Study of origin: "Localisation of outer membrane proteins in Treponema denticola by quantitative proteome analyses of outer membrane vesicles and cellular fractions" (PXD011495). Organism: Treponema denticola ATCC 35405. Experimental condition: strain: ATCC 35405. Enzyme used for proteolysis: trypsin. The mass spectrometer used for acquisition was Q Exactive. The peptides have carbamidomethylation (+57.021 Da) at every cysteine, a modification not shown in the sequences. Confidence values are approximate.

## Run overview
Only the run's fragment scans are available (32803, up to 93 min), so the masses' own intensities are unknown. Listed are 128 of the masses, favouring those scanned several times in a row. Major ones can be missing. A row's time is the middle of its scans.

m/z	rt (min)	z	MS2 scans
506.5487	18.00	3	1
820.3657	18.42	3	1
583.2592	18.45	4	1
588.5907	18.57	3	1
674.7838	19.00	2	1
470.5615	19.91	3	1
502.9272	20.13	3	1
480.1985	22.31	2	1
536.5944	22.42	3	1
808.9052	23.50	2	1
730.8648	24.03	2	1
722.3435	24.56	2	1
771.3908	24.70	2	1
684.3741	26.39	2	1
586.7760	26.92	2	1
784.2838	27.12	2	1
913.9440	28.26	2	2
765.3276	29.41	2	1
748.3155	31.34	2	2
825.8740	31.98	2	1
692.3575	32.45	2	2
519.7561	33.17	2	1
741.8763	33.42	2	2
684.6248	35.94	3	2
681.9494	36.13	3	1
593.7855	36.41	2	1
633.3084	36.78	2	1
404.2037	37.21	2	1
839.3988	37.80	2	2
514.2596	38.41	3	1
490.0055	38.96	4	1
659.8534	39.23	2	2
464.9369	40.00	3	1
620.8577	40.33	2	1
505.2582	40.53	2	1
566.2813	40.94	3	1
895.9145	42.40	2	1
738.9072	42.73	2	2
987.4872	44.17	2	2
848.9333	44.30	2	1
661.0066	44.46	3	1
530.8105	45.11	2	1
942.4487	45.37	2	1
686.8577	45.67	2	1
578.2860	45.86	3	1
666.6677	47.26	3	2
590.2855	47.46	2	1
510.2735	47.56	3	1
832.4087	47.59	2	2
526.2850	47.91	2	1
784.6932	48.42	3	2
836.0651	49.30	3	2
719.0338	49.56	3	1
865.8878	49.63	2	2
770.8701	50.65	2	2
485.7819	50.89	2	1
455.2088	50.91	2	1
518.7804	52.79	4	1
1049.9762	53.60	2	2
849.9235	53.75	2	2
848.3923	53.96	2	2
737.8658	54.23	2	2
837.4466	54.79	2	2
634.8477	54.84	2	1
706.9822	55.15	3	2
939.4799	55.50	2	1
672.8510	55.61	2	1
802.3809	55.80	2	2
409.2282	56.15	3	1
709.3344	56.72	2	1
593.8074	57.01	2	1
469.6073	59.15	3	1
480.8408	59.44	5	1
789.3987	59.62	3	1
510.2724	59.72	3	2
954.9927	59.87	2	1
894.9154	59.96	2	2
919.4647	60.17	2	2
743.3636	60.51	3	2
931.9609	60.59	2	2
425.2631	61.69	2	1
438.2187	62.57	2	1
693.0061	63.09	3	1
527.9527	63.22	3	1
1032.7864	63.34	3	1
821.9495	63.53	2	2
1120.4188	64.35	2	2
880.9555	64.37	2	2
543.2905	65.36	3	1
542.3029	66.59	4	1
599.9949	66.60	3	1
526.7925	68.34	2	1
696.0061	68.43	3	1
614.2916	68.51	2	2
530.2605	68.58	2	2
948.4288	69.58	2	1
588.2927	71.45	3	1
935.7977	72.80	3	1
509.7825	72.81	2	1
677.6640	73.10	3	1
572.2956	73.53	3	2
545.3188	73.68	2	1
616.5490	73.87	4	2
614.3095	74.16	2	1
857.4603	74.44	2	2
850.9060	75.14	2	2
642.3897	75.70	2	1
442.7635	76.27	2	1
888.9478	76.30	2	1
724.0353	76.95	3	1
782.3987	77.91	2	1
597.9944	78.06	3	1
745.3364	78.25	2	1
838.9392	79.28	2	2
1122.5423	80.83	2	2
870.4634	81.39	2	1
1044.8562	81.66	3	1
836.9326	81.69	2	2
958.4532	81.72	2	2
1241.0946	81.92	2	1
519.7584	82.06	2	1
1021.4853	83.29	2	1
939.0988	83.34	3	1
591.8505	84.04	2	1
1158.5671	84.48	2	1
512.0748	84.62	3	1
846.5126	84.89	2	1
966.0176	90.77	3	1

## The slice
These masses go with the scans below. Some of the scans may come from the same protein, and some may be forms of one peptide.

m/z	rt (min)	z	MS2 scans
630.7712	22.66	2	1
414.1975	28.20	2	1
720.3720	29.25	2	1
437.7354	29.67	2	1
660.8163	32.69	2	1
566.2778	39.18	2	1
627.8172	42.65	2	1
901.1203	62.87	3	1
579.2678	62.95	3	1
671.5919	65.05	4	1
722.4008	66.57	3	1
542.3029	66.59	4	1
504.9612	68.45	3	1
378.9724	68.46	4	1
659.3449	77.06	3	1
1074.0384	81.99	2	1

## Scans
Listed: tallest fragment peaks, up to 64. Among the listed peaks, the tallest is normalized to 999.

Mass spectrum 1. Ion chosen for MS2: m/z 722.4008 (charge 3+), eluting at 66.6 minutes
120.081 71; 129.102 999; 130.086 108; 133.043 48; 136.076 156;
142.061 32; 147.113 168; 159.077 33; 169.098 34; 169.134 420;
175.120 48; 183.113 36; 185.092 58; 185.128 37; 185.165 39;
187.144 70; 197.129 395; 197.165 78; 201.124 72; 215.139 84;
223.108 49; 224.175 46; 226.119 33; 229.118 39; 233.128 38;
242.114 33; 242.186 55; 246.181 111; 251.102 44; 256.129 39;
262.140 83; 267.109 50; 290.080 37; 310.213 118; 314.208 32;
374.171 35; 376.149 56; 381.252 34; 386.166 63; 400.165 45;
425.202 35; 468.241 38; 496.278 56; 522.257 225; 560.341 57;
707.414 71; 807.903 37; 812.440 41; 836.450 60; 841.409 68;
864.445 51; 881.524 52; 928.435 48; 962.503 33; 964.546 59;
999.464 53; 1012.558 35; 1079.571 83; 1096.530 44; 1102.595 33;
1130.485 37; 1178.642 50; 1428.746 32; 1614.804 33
Candidate sequences:
1. KIPVIADSYVDKEFGTGVVK | 0.99
Protein: Valine--tRNA ligase (valS, Q73MZ2)
Annotation: y1 147.113 | y2 246.181 | y6 560.341 | y7 707.414 | y8 836.450 | y9 964.546 | y10 1079.571 | y11 1178.642 | y13 1428.746 | y15 1614.804 | y15^2 807.903 | y16^2 864.445 | y18^2 962.503 | b2 242.186 | y1-18 129.102 | y1-17 130.086 | b2-18 224.175 | int IPV 310.213 | int PVIA 381.252 | int PVIAD 496.278 | imm. F 120.081 | imm. Y 136.076

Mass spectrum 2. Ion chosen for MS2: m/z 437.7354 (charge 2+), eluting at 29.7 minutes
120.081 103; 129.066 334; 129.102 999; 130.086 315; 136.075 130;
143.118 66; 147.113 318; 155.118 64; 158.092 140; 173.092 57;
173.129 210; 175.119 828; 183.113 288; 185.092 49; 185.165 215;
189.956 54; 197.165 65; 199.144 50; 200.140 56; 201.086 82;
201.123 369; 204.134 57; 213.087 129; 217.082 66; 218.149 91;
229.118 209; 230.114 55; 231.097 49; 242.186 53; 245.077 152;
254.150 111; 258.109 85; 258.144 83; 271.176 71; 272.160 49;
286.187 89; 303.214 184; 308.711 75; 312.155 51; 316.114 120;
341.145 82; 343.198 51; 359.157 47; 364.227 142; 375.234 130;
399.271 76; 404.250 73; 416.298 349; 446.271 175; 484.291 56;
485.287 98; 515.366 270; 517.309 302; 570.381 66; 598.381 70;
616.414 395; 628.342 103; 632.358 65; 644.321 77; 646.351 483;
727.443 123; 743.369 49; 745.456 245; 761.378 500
Candidate sequences:
1. IDEAASIR | 0.99
Protein: Valine--tRNA ligase (valS, Q73MZ2)
Annotation: y1 175.119 | y3 375.234 | y4 446.271 | y5 517.309 | y6 646.351 | y7 761.378 | b2 229.118 | y1-17 158.092 | y2-17 271.176 | y6-18 628.342 | y7-18 743.369 | a2 201.123 | int AAS 230.114 | int ASI-18 254.150 | int ASI 272.160 | int DEA 316.114 | int AASI 343.198 | int EAAS 359.157

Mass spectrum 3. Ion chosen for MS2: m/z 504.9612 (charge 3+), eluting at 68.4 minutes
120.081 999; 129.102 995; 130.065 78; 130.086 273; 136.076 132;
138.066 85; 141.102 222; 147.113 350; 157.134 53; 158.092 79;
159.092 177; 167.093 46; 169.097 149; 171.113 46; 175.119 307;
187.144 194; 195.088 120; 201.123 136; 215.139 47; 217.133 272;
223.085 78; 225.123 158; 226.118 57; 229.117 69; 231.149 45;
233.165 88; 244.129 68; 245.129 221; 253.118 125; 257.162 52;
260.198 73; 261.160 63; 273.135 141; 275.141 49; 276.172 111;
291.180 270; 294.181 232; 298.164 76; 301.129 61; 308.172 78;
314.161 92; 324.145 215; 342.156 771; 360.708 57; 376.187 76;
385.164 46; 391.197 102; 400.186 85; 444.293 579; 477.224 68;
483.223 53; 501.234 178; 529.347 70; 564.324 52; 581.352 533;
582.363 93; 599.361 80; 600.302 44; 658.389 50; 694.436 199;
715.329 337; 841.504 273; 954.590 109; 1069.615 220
Candidate sequences:
1. APFKDIFIHGLVR | 0.99
Protein: Valine--tRNA ligase (valS, Q73MZ2)
Annotation: y1 175.119 | y4 444.293 | y5 581.352 | y5^2 291.180 | y6 694.436 | y7 841.504 | y8 954.590 | y9 1069.615 | y10^2 599.361 | b2 169.097 | y1-17 158.092 | y2-17 257.162 | y5-17 564.324 | a2 141.102 | int IHG 308.172 | int DIF 376.187 | int FKD 391.197 | imm. F 120.081

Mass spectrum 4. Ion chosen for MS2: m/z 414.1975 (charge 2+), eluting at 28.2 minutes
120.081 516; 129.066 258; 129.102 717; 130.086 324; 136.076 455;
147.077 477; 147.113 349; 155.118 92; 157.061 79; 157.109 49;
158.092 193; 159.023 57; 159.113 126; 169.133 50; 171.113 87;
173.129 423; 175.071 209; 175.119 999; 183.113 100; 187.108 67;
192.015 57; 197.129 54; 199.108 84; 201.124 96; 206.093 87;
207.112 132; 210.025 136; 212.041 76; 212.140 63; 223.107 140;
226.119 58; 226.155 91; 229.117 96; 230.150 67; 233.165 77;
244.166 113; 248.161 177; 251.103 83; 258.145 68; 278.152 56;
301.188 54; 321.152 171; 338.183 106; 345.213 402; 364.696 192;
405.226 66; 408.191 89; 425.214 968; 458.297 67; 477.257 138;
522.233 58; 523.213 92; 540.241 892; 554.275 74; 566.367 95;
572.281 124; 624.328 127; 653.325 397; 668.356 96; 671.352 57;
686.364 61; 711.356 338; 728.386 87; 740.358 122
Candidate sequences:
1. SSLDSYR | 0.99
Protein: Valine--tRNA ligase (valS, Q73MZ2)
Annotation: y1 175.119 | y2 338.183 | y3 425.214 | y4 540.241 | y5 653.325 | y6 740.358 | b2 175.071 | y1-18 157.109 | y1-17 158.092 | y2-17 321.152 | y3-17 408.191 | y4-18 522.233 | y4-17 523.213 | b2-18 157.061 | a2 147.077 | int SL-28 173.129 | int SL-18 183.113 | int SL 201.124 | int SY-28 223.107 | int LD 229.117 | int SY 251.103 | imm. Y 136.076

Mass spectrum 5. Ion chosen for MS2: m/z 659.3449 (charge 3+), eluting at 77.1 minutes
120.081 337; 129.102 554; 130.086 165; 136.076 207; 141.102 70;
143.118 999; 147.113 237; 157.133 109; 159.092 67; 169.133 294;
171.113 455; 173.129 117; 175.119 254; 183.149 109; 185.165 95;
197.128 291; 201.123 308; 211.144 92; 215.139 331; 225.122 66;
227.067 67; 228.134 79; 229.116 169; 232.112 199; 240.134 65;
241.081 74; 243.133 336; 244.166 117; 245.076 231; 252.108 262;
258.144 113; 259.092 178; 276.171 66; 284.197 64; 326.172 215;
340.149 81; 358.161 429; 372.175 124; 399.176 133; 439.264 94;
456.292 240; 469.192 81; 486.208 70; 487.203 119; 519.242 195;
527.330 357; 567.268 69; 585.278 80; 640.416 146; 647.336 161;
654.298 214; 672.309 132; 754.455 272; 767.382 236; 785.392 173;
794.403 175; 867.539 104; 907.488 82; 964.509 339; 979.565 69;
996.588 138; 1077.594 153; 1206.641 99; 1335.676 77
Candidate sequences:
1. AVIEDLEELGLFKNEEK | 0.99
Protein: Valine--tRNA ligase (valS, Q73MZ2)
Annotation: y1 147.113 | y4 519.242 | y5 647.336 | y6 794.403 | y7 907.488 | y8 964.509 | y9 1077.594 | y10 1206.641 | y11 1335.676 | b2 171.113 | b3 284.197 | y1-18 129.102 | y1-17 130.086 | y2-18 258.144 | a2 143.118 | int IED-18 340.149 | int IED 358.161 | int LEE 372.175 | int EDLE 487.203 | imm. F 120.081

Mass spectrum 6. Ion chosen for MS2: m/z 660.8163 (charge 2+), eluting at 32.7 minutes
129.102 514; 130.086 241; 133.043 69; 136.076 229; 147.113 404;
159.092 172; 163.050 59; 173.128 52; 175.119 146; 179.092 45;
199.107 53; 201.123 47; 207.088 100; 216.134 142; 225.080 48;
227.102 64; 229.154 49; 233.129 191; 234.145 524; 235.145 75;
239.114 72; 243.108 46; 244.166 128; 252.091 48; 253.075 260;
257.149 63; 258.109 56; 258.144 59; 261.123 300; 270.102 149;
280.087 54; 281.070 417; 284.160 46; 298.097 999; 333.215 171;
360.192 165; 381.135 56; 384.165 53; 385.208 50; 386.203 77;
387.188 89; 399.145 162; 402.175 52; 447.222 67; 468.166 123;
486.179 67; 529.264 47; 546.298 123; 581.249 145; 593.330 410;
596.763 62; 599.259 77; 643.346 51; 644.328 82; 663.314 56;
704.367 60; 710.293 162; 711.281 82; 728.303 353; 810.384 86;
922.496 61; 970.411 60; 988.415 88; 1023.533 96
Candidate sequences:
1. CHTSIEPYVSK | 0.99
Protein: Valine--tRNA ligase (valS, Q73MZ2)
Annotation: y1 147.113 | y2 234.145 | y3 333.215 | y5 593.330 | y8 922.496 | y9 1023.533 | b2 298.097 | b3 399.145 | b4 486.179 | b5 599.259 | b6 728.303 | b8 988.415 | y1-18 129.102 | y1-17 130.086 | y2-18 216.134 | y6-18 704.367 | b2-18 280.087 | b3-18 381.135 | b4-18 468.166 | b5-18 581.249 | b6-18 710.293 | b8-18 970.411 | a1 133.043 | a2 270.102 | int SI-28 173.128 | int EP-28 199.107 | int SI 201.123 | int EP 227.102 | int PY-28 233.129 | int HT 239.114 | int PY 261.123 | int PYV 360.192 | int PYVS 447.222 | imm. Y 136.076

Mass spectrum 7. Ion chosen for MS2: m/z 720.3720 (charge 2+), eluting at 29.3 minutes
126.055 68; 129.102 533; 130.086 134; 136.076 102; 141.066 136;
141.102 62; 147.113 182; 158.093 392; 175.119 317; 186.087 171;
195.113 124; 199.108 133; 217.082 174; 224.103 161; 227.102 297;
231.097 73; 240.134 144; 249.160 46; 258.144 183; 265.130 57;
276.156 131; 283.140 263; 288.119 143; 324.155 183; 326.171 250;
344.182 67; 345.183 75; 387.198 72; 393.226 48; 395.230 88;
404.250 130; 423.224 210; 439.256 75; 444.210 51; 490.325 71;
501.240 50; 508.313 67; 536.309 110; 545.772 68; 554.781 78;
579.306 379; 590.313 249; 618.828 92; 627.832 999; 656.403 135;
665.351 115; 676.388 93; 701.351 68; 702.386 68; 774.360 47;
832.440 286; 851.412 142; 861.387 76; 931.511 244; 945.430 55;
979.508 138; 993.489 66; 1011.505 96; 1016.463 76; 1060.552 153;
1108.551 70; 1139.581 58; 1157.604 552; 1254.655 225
Candidate sequences:
1. NAPPEVIEGEKEK | 0.99
Protein: Valine--tRNA ligase (valS, Q73MZ2)
Annotation: y1 147.113 | y2 276.156 | y3 404.250 | y5 590.313 | y7 832.440 | y8 931.511 | y9 1060.552 | y10 1157.604 | y10^2 579.306 | y11 1254.655 | y11^2 627.832 | b2 186.087 | b3 283.140 | y1-18 129.102 | y1-17 130.086 | y2-18 258.144 | y6-18 701.351 | y11-18^2 618.828 | b3-18 265.130 | a2 158.093 | int PP 195.113 | int PE-28 199.108 | int PE 227.102 | int PPE 324.155 | int PEV 326.171 | int PPEV 423.224 | int PEVI 439.256 | int EGEK 444.210 | int PPEVI 536.309 | int PPEVIE 665.351

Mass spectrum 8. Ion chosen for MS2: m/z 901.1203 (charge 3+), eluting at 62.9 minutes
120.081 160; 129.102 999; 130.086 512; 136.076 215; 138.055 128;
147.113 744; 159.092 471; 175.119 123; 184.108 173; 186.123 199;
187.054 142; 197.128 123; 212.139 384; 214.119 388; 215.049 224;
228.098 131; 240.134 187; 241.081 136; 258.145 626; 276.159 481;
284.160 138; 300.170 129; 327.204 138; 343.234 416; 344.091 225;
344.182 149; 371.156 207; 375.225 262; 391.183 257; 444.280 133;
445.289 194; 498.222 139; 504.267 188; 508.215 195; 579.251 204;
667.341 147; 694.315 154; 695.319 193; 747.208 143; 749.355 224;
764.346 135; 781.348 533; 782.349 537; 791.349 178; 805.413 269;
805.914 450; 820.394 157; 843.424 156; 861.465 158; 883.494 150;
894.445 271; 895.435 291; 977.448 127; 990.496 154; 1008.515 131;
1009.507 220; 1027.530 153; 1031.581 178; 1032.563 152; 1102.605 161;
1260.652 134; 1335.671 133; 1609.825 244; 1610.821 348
Candidate sequences:
1. M(ox)KGDETLWIPGTDHAGIATQSVVEK isolated at M+2 | 0.90
Protein: Valine--tRNA ligase (valS, Q73MZ2)
Annotation: y1 147.113 | y2 276.159 | y3 375.225 | y8 861.465 | y10 1031.581 | y11 1102.605 | y16 1609.825 | y16^2 805.413 | b7 791.349 | b8 977.448 | y1-18 129.102 | y1-17 130.086 | y2-18 258.145 | b2-64 212.139 | p-18^3 894.445 | int ETL 344.182 | int PGTD 371.156 | int PGTDH 508.215 | int PGTDHA 579.251 | imm. W 159.092 | y16^2 13C 805.914 | y16 13C 1610.821

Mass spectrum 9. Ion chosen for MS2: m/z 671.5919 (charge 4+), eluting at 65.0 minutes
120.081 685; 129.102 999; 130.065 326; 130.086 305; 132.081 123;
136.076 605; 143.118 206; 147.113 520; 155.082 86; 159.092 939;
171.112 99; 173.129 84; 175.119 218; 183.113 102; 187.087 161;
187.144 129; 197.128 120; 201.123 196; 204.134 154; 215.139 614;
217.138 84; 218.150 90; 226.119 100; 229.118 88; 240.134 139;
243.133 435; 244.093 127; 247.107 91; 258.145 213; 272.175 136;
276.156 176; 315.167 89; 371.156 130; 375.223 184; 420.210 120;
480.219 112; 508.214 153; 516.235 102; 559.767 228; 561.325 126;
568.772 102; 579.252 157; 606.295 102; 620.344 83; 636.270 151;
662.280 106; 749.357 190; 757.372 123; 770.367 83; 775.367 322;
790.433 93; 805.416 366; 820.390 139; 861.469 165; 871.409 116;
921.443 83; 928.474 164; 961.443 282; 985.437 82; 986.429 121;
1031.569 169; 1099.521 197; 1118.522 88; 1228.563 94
Candidate sequences:
1. MKGDETLWIPGTDHAGIATQSVVEK | 0.99
Protein: Valine--tRNA ligase (valS, Q73MZ2)
Annotation: y1 147.113 | y2 276.156 | y3 375.223 | y5 561.325 | y7 790.433 | y8 861.469 | y10 1031.569 | y12^2 620.344 | y16^2 805.416 | b6 662.280 | b7 775.367 | b8 961.443 | y1-18 129.102 | y1-17 130.086 | y2-18 258.145 | b11-17^2 606.295 | int QSV 315.167 | int PGTD 371.156 | int PGTDH 508.214 | int PGTDHA 579.252 | imm. W 159.092

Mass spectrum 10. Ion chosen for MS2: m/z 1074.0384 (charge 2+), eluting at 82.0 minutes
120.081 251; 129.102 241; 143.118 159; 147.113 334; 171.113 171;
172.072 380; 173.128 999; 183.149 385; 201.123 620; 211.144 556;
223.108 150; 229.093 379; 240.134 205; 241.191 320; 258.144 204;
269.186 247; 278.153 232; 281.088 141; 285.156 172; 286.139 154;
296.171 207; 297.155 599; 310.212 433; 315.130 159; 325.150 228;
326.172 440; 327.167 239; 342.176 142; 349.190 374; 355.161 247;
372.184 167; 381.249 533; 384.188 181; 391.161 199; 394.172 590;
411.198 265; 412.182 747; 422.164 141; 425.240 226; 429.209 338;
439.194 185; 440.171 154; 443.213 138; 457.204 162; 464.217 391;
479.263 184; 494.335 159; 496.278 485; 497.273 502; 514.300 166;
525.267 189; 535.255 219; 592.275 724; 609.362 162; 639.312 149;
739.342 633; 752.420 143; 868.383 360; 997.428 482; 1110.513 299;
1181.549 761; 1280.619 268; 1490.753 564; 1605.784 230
Candidate sequences:
1. SLGNGIDPLVAIEEFGADAMK | 0.99
Protein: Valine--tRNA ligase (valS, Q73MZ2)
Annotation: y1 147.113 | y2 278.153 | y3 349.190 | y4 464.217 | y5 535.255 | y6 592.275 | y7 739.342 | y8 868.383 | y9 997.428 | y10 1110.513 | y11 1181.549 | y12 1280.619 | y14 1490.753 | y15 1605.784 | b2 201.123 | b3 258.144 | b4 372.184 | b5 429.209 | y1-18 129.102 | b3-18 240.134 | b4-17 355.161 | b5-18 411.198 | b5-17 412.182 | b6-17 525.267 | b7-18 639.312 | a2 173.128 | int LG-28 143.118 | int LG 171.113 | int GN 172.072 | int PL-28 183.149 | int PL 211.144 | int GNG 229.093 | int LGN 285.156 | int GID 286.139 | int PLV 310.212 | int GADA 315.130 | int IDP 326.172 | int LGNG 342.176 | int PLVA 381.249 | int FGAD 391.161 | int DPLV 425.240 | int AIEE 443.213 | int PLVAI 494.335 | imm. F 120.081

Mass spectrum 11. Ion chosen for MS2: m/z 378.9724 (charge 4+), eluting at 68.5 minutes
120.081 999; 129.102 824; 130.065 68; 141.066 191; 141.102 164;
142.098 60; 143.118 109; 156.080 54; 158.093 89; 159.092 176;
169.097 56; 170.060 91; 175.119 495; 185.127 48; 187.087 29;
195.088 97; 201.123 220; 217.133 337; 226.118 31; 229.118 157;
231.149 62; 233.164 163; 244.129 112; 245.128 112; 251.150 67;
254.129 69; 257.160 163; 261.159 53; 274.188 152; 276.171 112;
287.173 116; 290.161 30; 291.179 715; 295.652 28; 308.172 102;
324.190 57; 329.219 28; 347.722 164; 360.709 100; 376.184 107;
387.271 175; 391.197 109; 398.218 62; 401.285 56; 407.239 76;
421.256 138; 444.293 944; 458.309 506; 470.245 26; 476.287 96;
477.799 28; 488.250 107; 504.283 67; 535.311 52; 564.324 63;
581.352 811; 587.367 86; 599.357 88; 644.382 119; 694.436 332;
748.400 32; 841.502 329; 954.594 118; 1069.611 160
Same neutral mass as scan 3, at another charge and at about the same time. Shared peaks include that scan's y4, y5, y5^2, y6, y7, y8, y9 and y10^2.
Candidate sequences:
1. APFKDIFIHGLVR | 0.99
Protein: Valine--tRNA ligase (valS, Q73MZ2)
Annotation: y1 175.119 | y2 274.188 | y3 387.271 | y4 444.293 | y5 581.352 | y5^2 291.179 | y6 694.436 | y6^2 347.722 | y7 841.502 | y7^2 421.256 | y8 954.594 | y8^2 477.799 | y9 1069.611 | y9^2 535.311 | y10^2 599.357 | b2 169.097 | y1-17 158.093 | y2-17 257.160 | y5-17 564.324 | a2 141.102 | int HG 195.088 | int DI-28 201.123 | int PF-28 217.133 | int DI 229.118 | int IF-28 233.164 | int KD 244.129 | int PF 245.128 | int IH 251.150 | int IF 261.159 | int FK 276.171 | int IHG 308.172 | int DIF 376.184 | int FKD 391.197 | int FIH 398.218 | int HGLV 407.239 | int PFKD 488.250 | int FKDI 504.283 | int PFKDIF 748.400 | imm. F 120.081

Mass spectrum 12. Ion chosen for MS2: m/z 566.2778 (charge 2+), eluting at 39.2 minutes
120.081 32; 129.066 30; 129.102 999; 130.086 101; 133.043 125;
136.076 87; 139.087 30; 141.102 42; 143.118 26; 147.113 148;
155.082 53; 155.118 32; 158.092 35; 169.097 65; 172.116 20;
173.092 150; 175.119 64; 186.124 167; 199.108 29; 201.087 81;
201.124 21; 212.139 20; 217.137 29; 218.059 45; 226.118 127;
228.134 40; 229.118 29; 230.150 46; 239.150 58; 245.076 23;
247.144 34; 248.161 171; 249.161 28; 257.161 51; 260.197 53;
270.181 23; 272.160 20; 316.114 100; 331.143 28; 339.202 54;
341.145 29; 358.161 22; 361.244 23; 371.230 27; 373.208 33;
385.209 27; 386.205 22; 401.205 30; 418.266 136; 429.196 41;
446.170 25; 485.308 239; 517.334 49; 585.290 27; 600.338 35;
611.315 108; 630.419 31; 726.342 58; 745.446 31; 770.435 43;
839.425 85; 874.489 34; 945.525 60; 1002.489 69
Candidate sequences:
1. AECGIDPQLK isolated at M+1 | 0.90
Protein: Valine--tRNA ligase (valS, Q73MZ2)
Annotation: y1 147.113 | y2 260.197 | y4 485.308 | y5 600.338 | y7 770.435 | b2 201.087 | y1-18 129.102 | y1-17 130.086 | y3-17 371.230 | a2 173.092 | imm. C(cam) 133.043

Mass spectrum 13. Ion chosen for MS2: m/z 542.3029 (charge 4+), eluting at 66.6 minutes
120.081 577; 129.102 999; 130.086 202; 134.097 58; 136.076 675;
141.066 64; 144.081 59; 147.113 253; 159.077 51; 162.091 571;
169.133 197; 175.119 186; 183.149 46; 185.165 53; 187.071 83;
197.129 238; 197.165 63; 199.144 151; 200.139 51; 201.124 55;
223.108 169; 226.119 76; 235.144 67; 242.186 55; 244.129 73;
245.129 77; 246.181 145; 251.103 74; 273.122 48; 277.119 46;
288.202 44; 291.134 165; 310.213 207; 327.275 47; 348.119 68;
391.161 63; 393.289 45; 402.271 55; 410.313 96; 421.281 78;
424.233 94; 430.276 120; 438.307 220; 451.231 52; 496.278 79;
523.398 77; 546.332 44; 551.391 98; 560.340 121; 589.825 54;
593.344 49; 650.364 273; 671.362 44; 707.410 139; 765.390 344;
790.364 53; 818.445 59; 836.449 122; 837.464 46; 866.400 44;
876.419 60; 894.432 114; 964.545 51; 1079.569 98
Candidate sequences:
1. KIPVIADSYVDKEFGTGVVK isolated at M+1 | 0.99
Protein: Valine--tRNA ligase (valS, Q73MZ2)
Annotation: y1 147.113 | y2 246.181 | y4 402.271 | y6 560.340 | y7 707.410 | y8 836.449 | y9 964.545 | y10 1079.569 | y11^2 589.825 | y12^2 671.362 | b2 242.186 | b4 438.307 | b5 551.391 | y1-18 129.102 | y1-17 130.086 | y8-18 818.445 | b4-17 421.281 | a4 410.313 | a5 523.398 | int IPV 310.213 | int PVIAD 496.278 | imm. F 120.081 | imm. Y 136.076

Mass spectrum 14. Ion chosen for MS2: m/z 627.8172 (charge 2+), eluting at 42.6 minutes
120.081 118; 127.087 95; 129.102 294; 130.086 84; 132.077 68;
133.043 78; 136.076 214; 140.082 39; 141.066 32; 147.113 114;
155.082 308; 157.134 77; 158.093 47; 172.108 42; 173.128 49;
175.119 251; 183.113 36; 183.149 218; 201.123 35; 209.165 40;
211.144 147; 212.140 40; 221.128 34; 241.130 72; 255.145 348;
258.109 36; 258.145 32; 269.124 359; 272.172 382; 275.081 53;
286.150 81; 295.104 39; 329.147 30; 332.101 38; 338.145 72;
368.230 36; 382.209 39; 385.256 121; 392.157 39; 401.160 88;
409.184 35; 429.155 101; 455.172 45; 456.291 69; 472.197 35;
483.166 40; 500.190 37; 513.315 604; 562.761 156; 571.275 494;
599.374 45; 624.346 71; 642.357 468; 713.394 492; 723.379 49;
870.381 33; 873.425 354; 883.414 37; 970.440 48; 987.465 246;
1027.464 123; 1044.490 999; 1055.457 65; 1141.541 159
Candidate sequences:
1. LPGNCAEGALPR | 0.99
Protein: Valine--tRNA ligase (valS, Q73MZ2)
Annotation: y1 175.119 | y2 272.172 | y3 385.256 | y4 456.291 | y5 513.315 | y6 642.357 | y7 713.394 | y8 873.425 | y9 987.465 | y10 1044.490 | y11 1141.541 | y11^2 571.275 | b2 211.144 | b4 382.209 | b9 870.381 | y1-17 158.093 | y2-17 255.145 | y3-17 368.230 | y6-18 624.346 | y9-17 970.440 | y10-17 1027.464 | y11-17^2 562.761 | a2 183.149 | int PG-28 127.087 | int PG 155.082 | int AEG 258.109 | int PGN 269.124 | int NC 275.081 | int AEGA 329.147 | int GNC 332.101 | int PGNC 429.155 | int PGNCA 500.190 | imm. C(cam) 133.043

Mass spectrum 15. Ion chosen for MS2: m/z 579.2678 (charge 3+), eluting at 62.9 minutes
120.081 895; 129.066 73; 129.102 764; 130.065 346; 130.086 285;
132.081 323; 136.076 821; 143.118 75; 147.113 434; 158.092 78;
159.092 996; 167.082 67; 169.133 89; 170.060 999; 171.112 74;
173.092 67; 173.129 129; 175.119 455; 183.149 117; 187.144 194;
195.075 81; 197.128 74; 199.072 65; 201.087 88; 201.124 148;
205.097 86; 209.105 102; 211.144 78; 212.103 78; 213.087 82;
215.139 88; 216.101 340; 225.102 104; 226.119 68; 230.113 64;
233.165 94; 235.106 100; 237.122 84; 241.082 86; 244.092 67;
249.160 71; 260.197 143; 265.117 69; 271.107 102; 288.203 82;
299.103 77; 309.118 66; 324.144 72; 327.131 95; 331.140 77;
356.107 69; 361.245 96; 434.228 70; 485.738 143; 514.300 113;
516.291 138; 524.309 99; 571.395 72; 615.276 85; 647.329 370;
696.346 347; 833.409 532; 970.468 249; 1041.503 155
Candidate sequences:
1. WENTYAHWMNNIR isolated at M+1 | 0.99
Protein: Valine--tRNA ligase (valS, Q73MZ2)
Annotation: y1 175.119 | y2 288.203 | y4 516.291 | y5 647.329 | y6 833.409 | y7 970.468 | y7^2 485.738 | y8 1041.503 | y1-17 158.092 | imm. Y 136.076 | imm. W 159.092

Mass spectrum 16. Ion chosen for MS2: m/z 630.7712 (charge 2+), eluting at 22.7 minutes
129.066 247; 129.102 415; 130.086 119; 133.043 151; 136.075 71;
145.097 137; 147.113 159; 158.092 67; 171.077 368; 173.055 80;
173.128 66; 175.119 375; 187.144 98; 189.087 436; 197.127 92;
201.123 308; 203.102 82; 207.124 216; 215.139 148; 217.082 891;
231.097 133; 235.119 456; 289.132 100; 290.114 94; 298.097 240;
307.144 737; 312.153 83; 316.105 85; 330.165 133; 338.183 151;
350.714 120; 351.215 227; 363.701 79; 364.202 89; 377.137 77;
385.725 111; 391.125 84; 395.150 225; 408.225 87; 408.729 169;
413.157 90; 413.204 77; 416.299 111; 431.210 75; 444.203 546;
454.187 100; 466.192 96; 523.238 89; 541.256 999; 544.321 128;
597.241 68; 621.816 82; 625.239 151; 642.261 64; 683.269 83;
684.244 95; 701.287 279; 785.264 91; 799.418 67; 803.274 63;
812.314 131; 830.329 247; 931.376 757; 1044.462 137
Candidate sequences:
1. TDITECPHCK | 0.99
Protein: Valine--tRNA ligase (valS, Q73MZ2)
Annotation: y1 147.113 | y2 307.144 | y3 444.203 | y4 541.256 | y5 701.287 | y6 830.329 | y7 931.376 | y7^2 466.192 | y8 1044.462 | b2 217.082 | b3 330.165 | b4 431.210 | y1-18 129.102 | y1-17 130.086 | y2-18 289.132 | y2-17 290.114 | y6-18 812.314 | b3-18 312.153 | b4-18 413.204 | a2 189.087 | int IT-28 187.144 | int IT-18 197.127 | int TE-28 203.102 | int PH-28 207.124 | int IT 215.139 | int TE 231.097 | int PH 235.119 | int HC 298.097 | int TEC 391.125 | int CPH 395.150 | imm. C(cam) 133.043

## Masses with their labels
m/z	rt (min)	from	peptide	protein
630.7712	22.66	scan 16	TDITECPHCK	valS
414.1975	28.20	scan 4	SSLDSYR	valS
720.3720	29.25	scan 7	NAPPEVIEGEKEK	valS
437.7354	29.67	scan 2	IDEAASIR	valS
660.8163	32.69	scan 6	CHTSIEPYVSK	valS
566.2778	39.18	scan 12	AECGIDPQLK isolated at M+1	valS
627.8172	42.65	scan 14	LPGNCAEGALPR	valS
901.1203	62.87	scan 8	M(ox)KGDETLWIPGTDHAGIATQSVVEK isolated at M+2	valS
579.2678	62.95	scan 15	WENTYAHWMNNIR isolated at M+1	valS
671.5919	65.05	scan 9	MKGDETLWIPGTDHAGIATQSVVEK	valS
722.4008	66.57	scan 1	KIPVIADSYVDKEFGTGVVK	valS
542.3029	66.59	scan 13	KIPVIADSYVDKEFGTGVVK isolated at M+1	valS
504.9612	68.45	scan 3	APFKDIFIHGLVR	valS
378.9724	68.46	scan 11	APFKDIFIHGLVR	valS
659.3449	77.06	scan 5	AVIEDLEELGLFKNEEK	valS
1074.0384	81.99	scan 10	SLGNGIDPLVAIEEFGADAMK	valS

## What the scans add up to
- Scans 1, 2, 3, 4, 5, 6, 7, 8, 9, 10, 11, 12, 13, 14, 15 and 16: 13 peptides of Valine--tRNA ligase (valS, Q73MZ2). These scans cover residues 78-102, 271-290, 339-355, 366-376, 405-417, 447-456, 524-536, 546-566, 645-651, 720-731, 748-755, 771-780 and 878-890 of its 909 residues.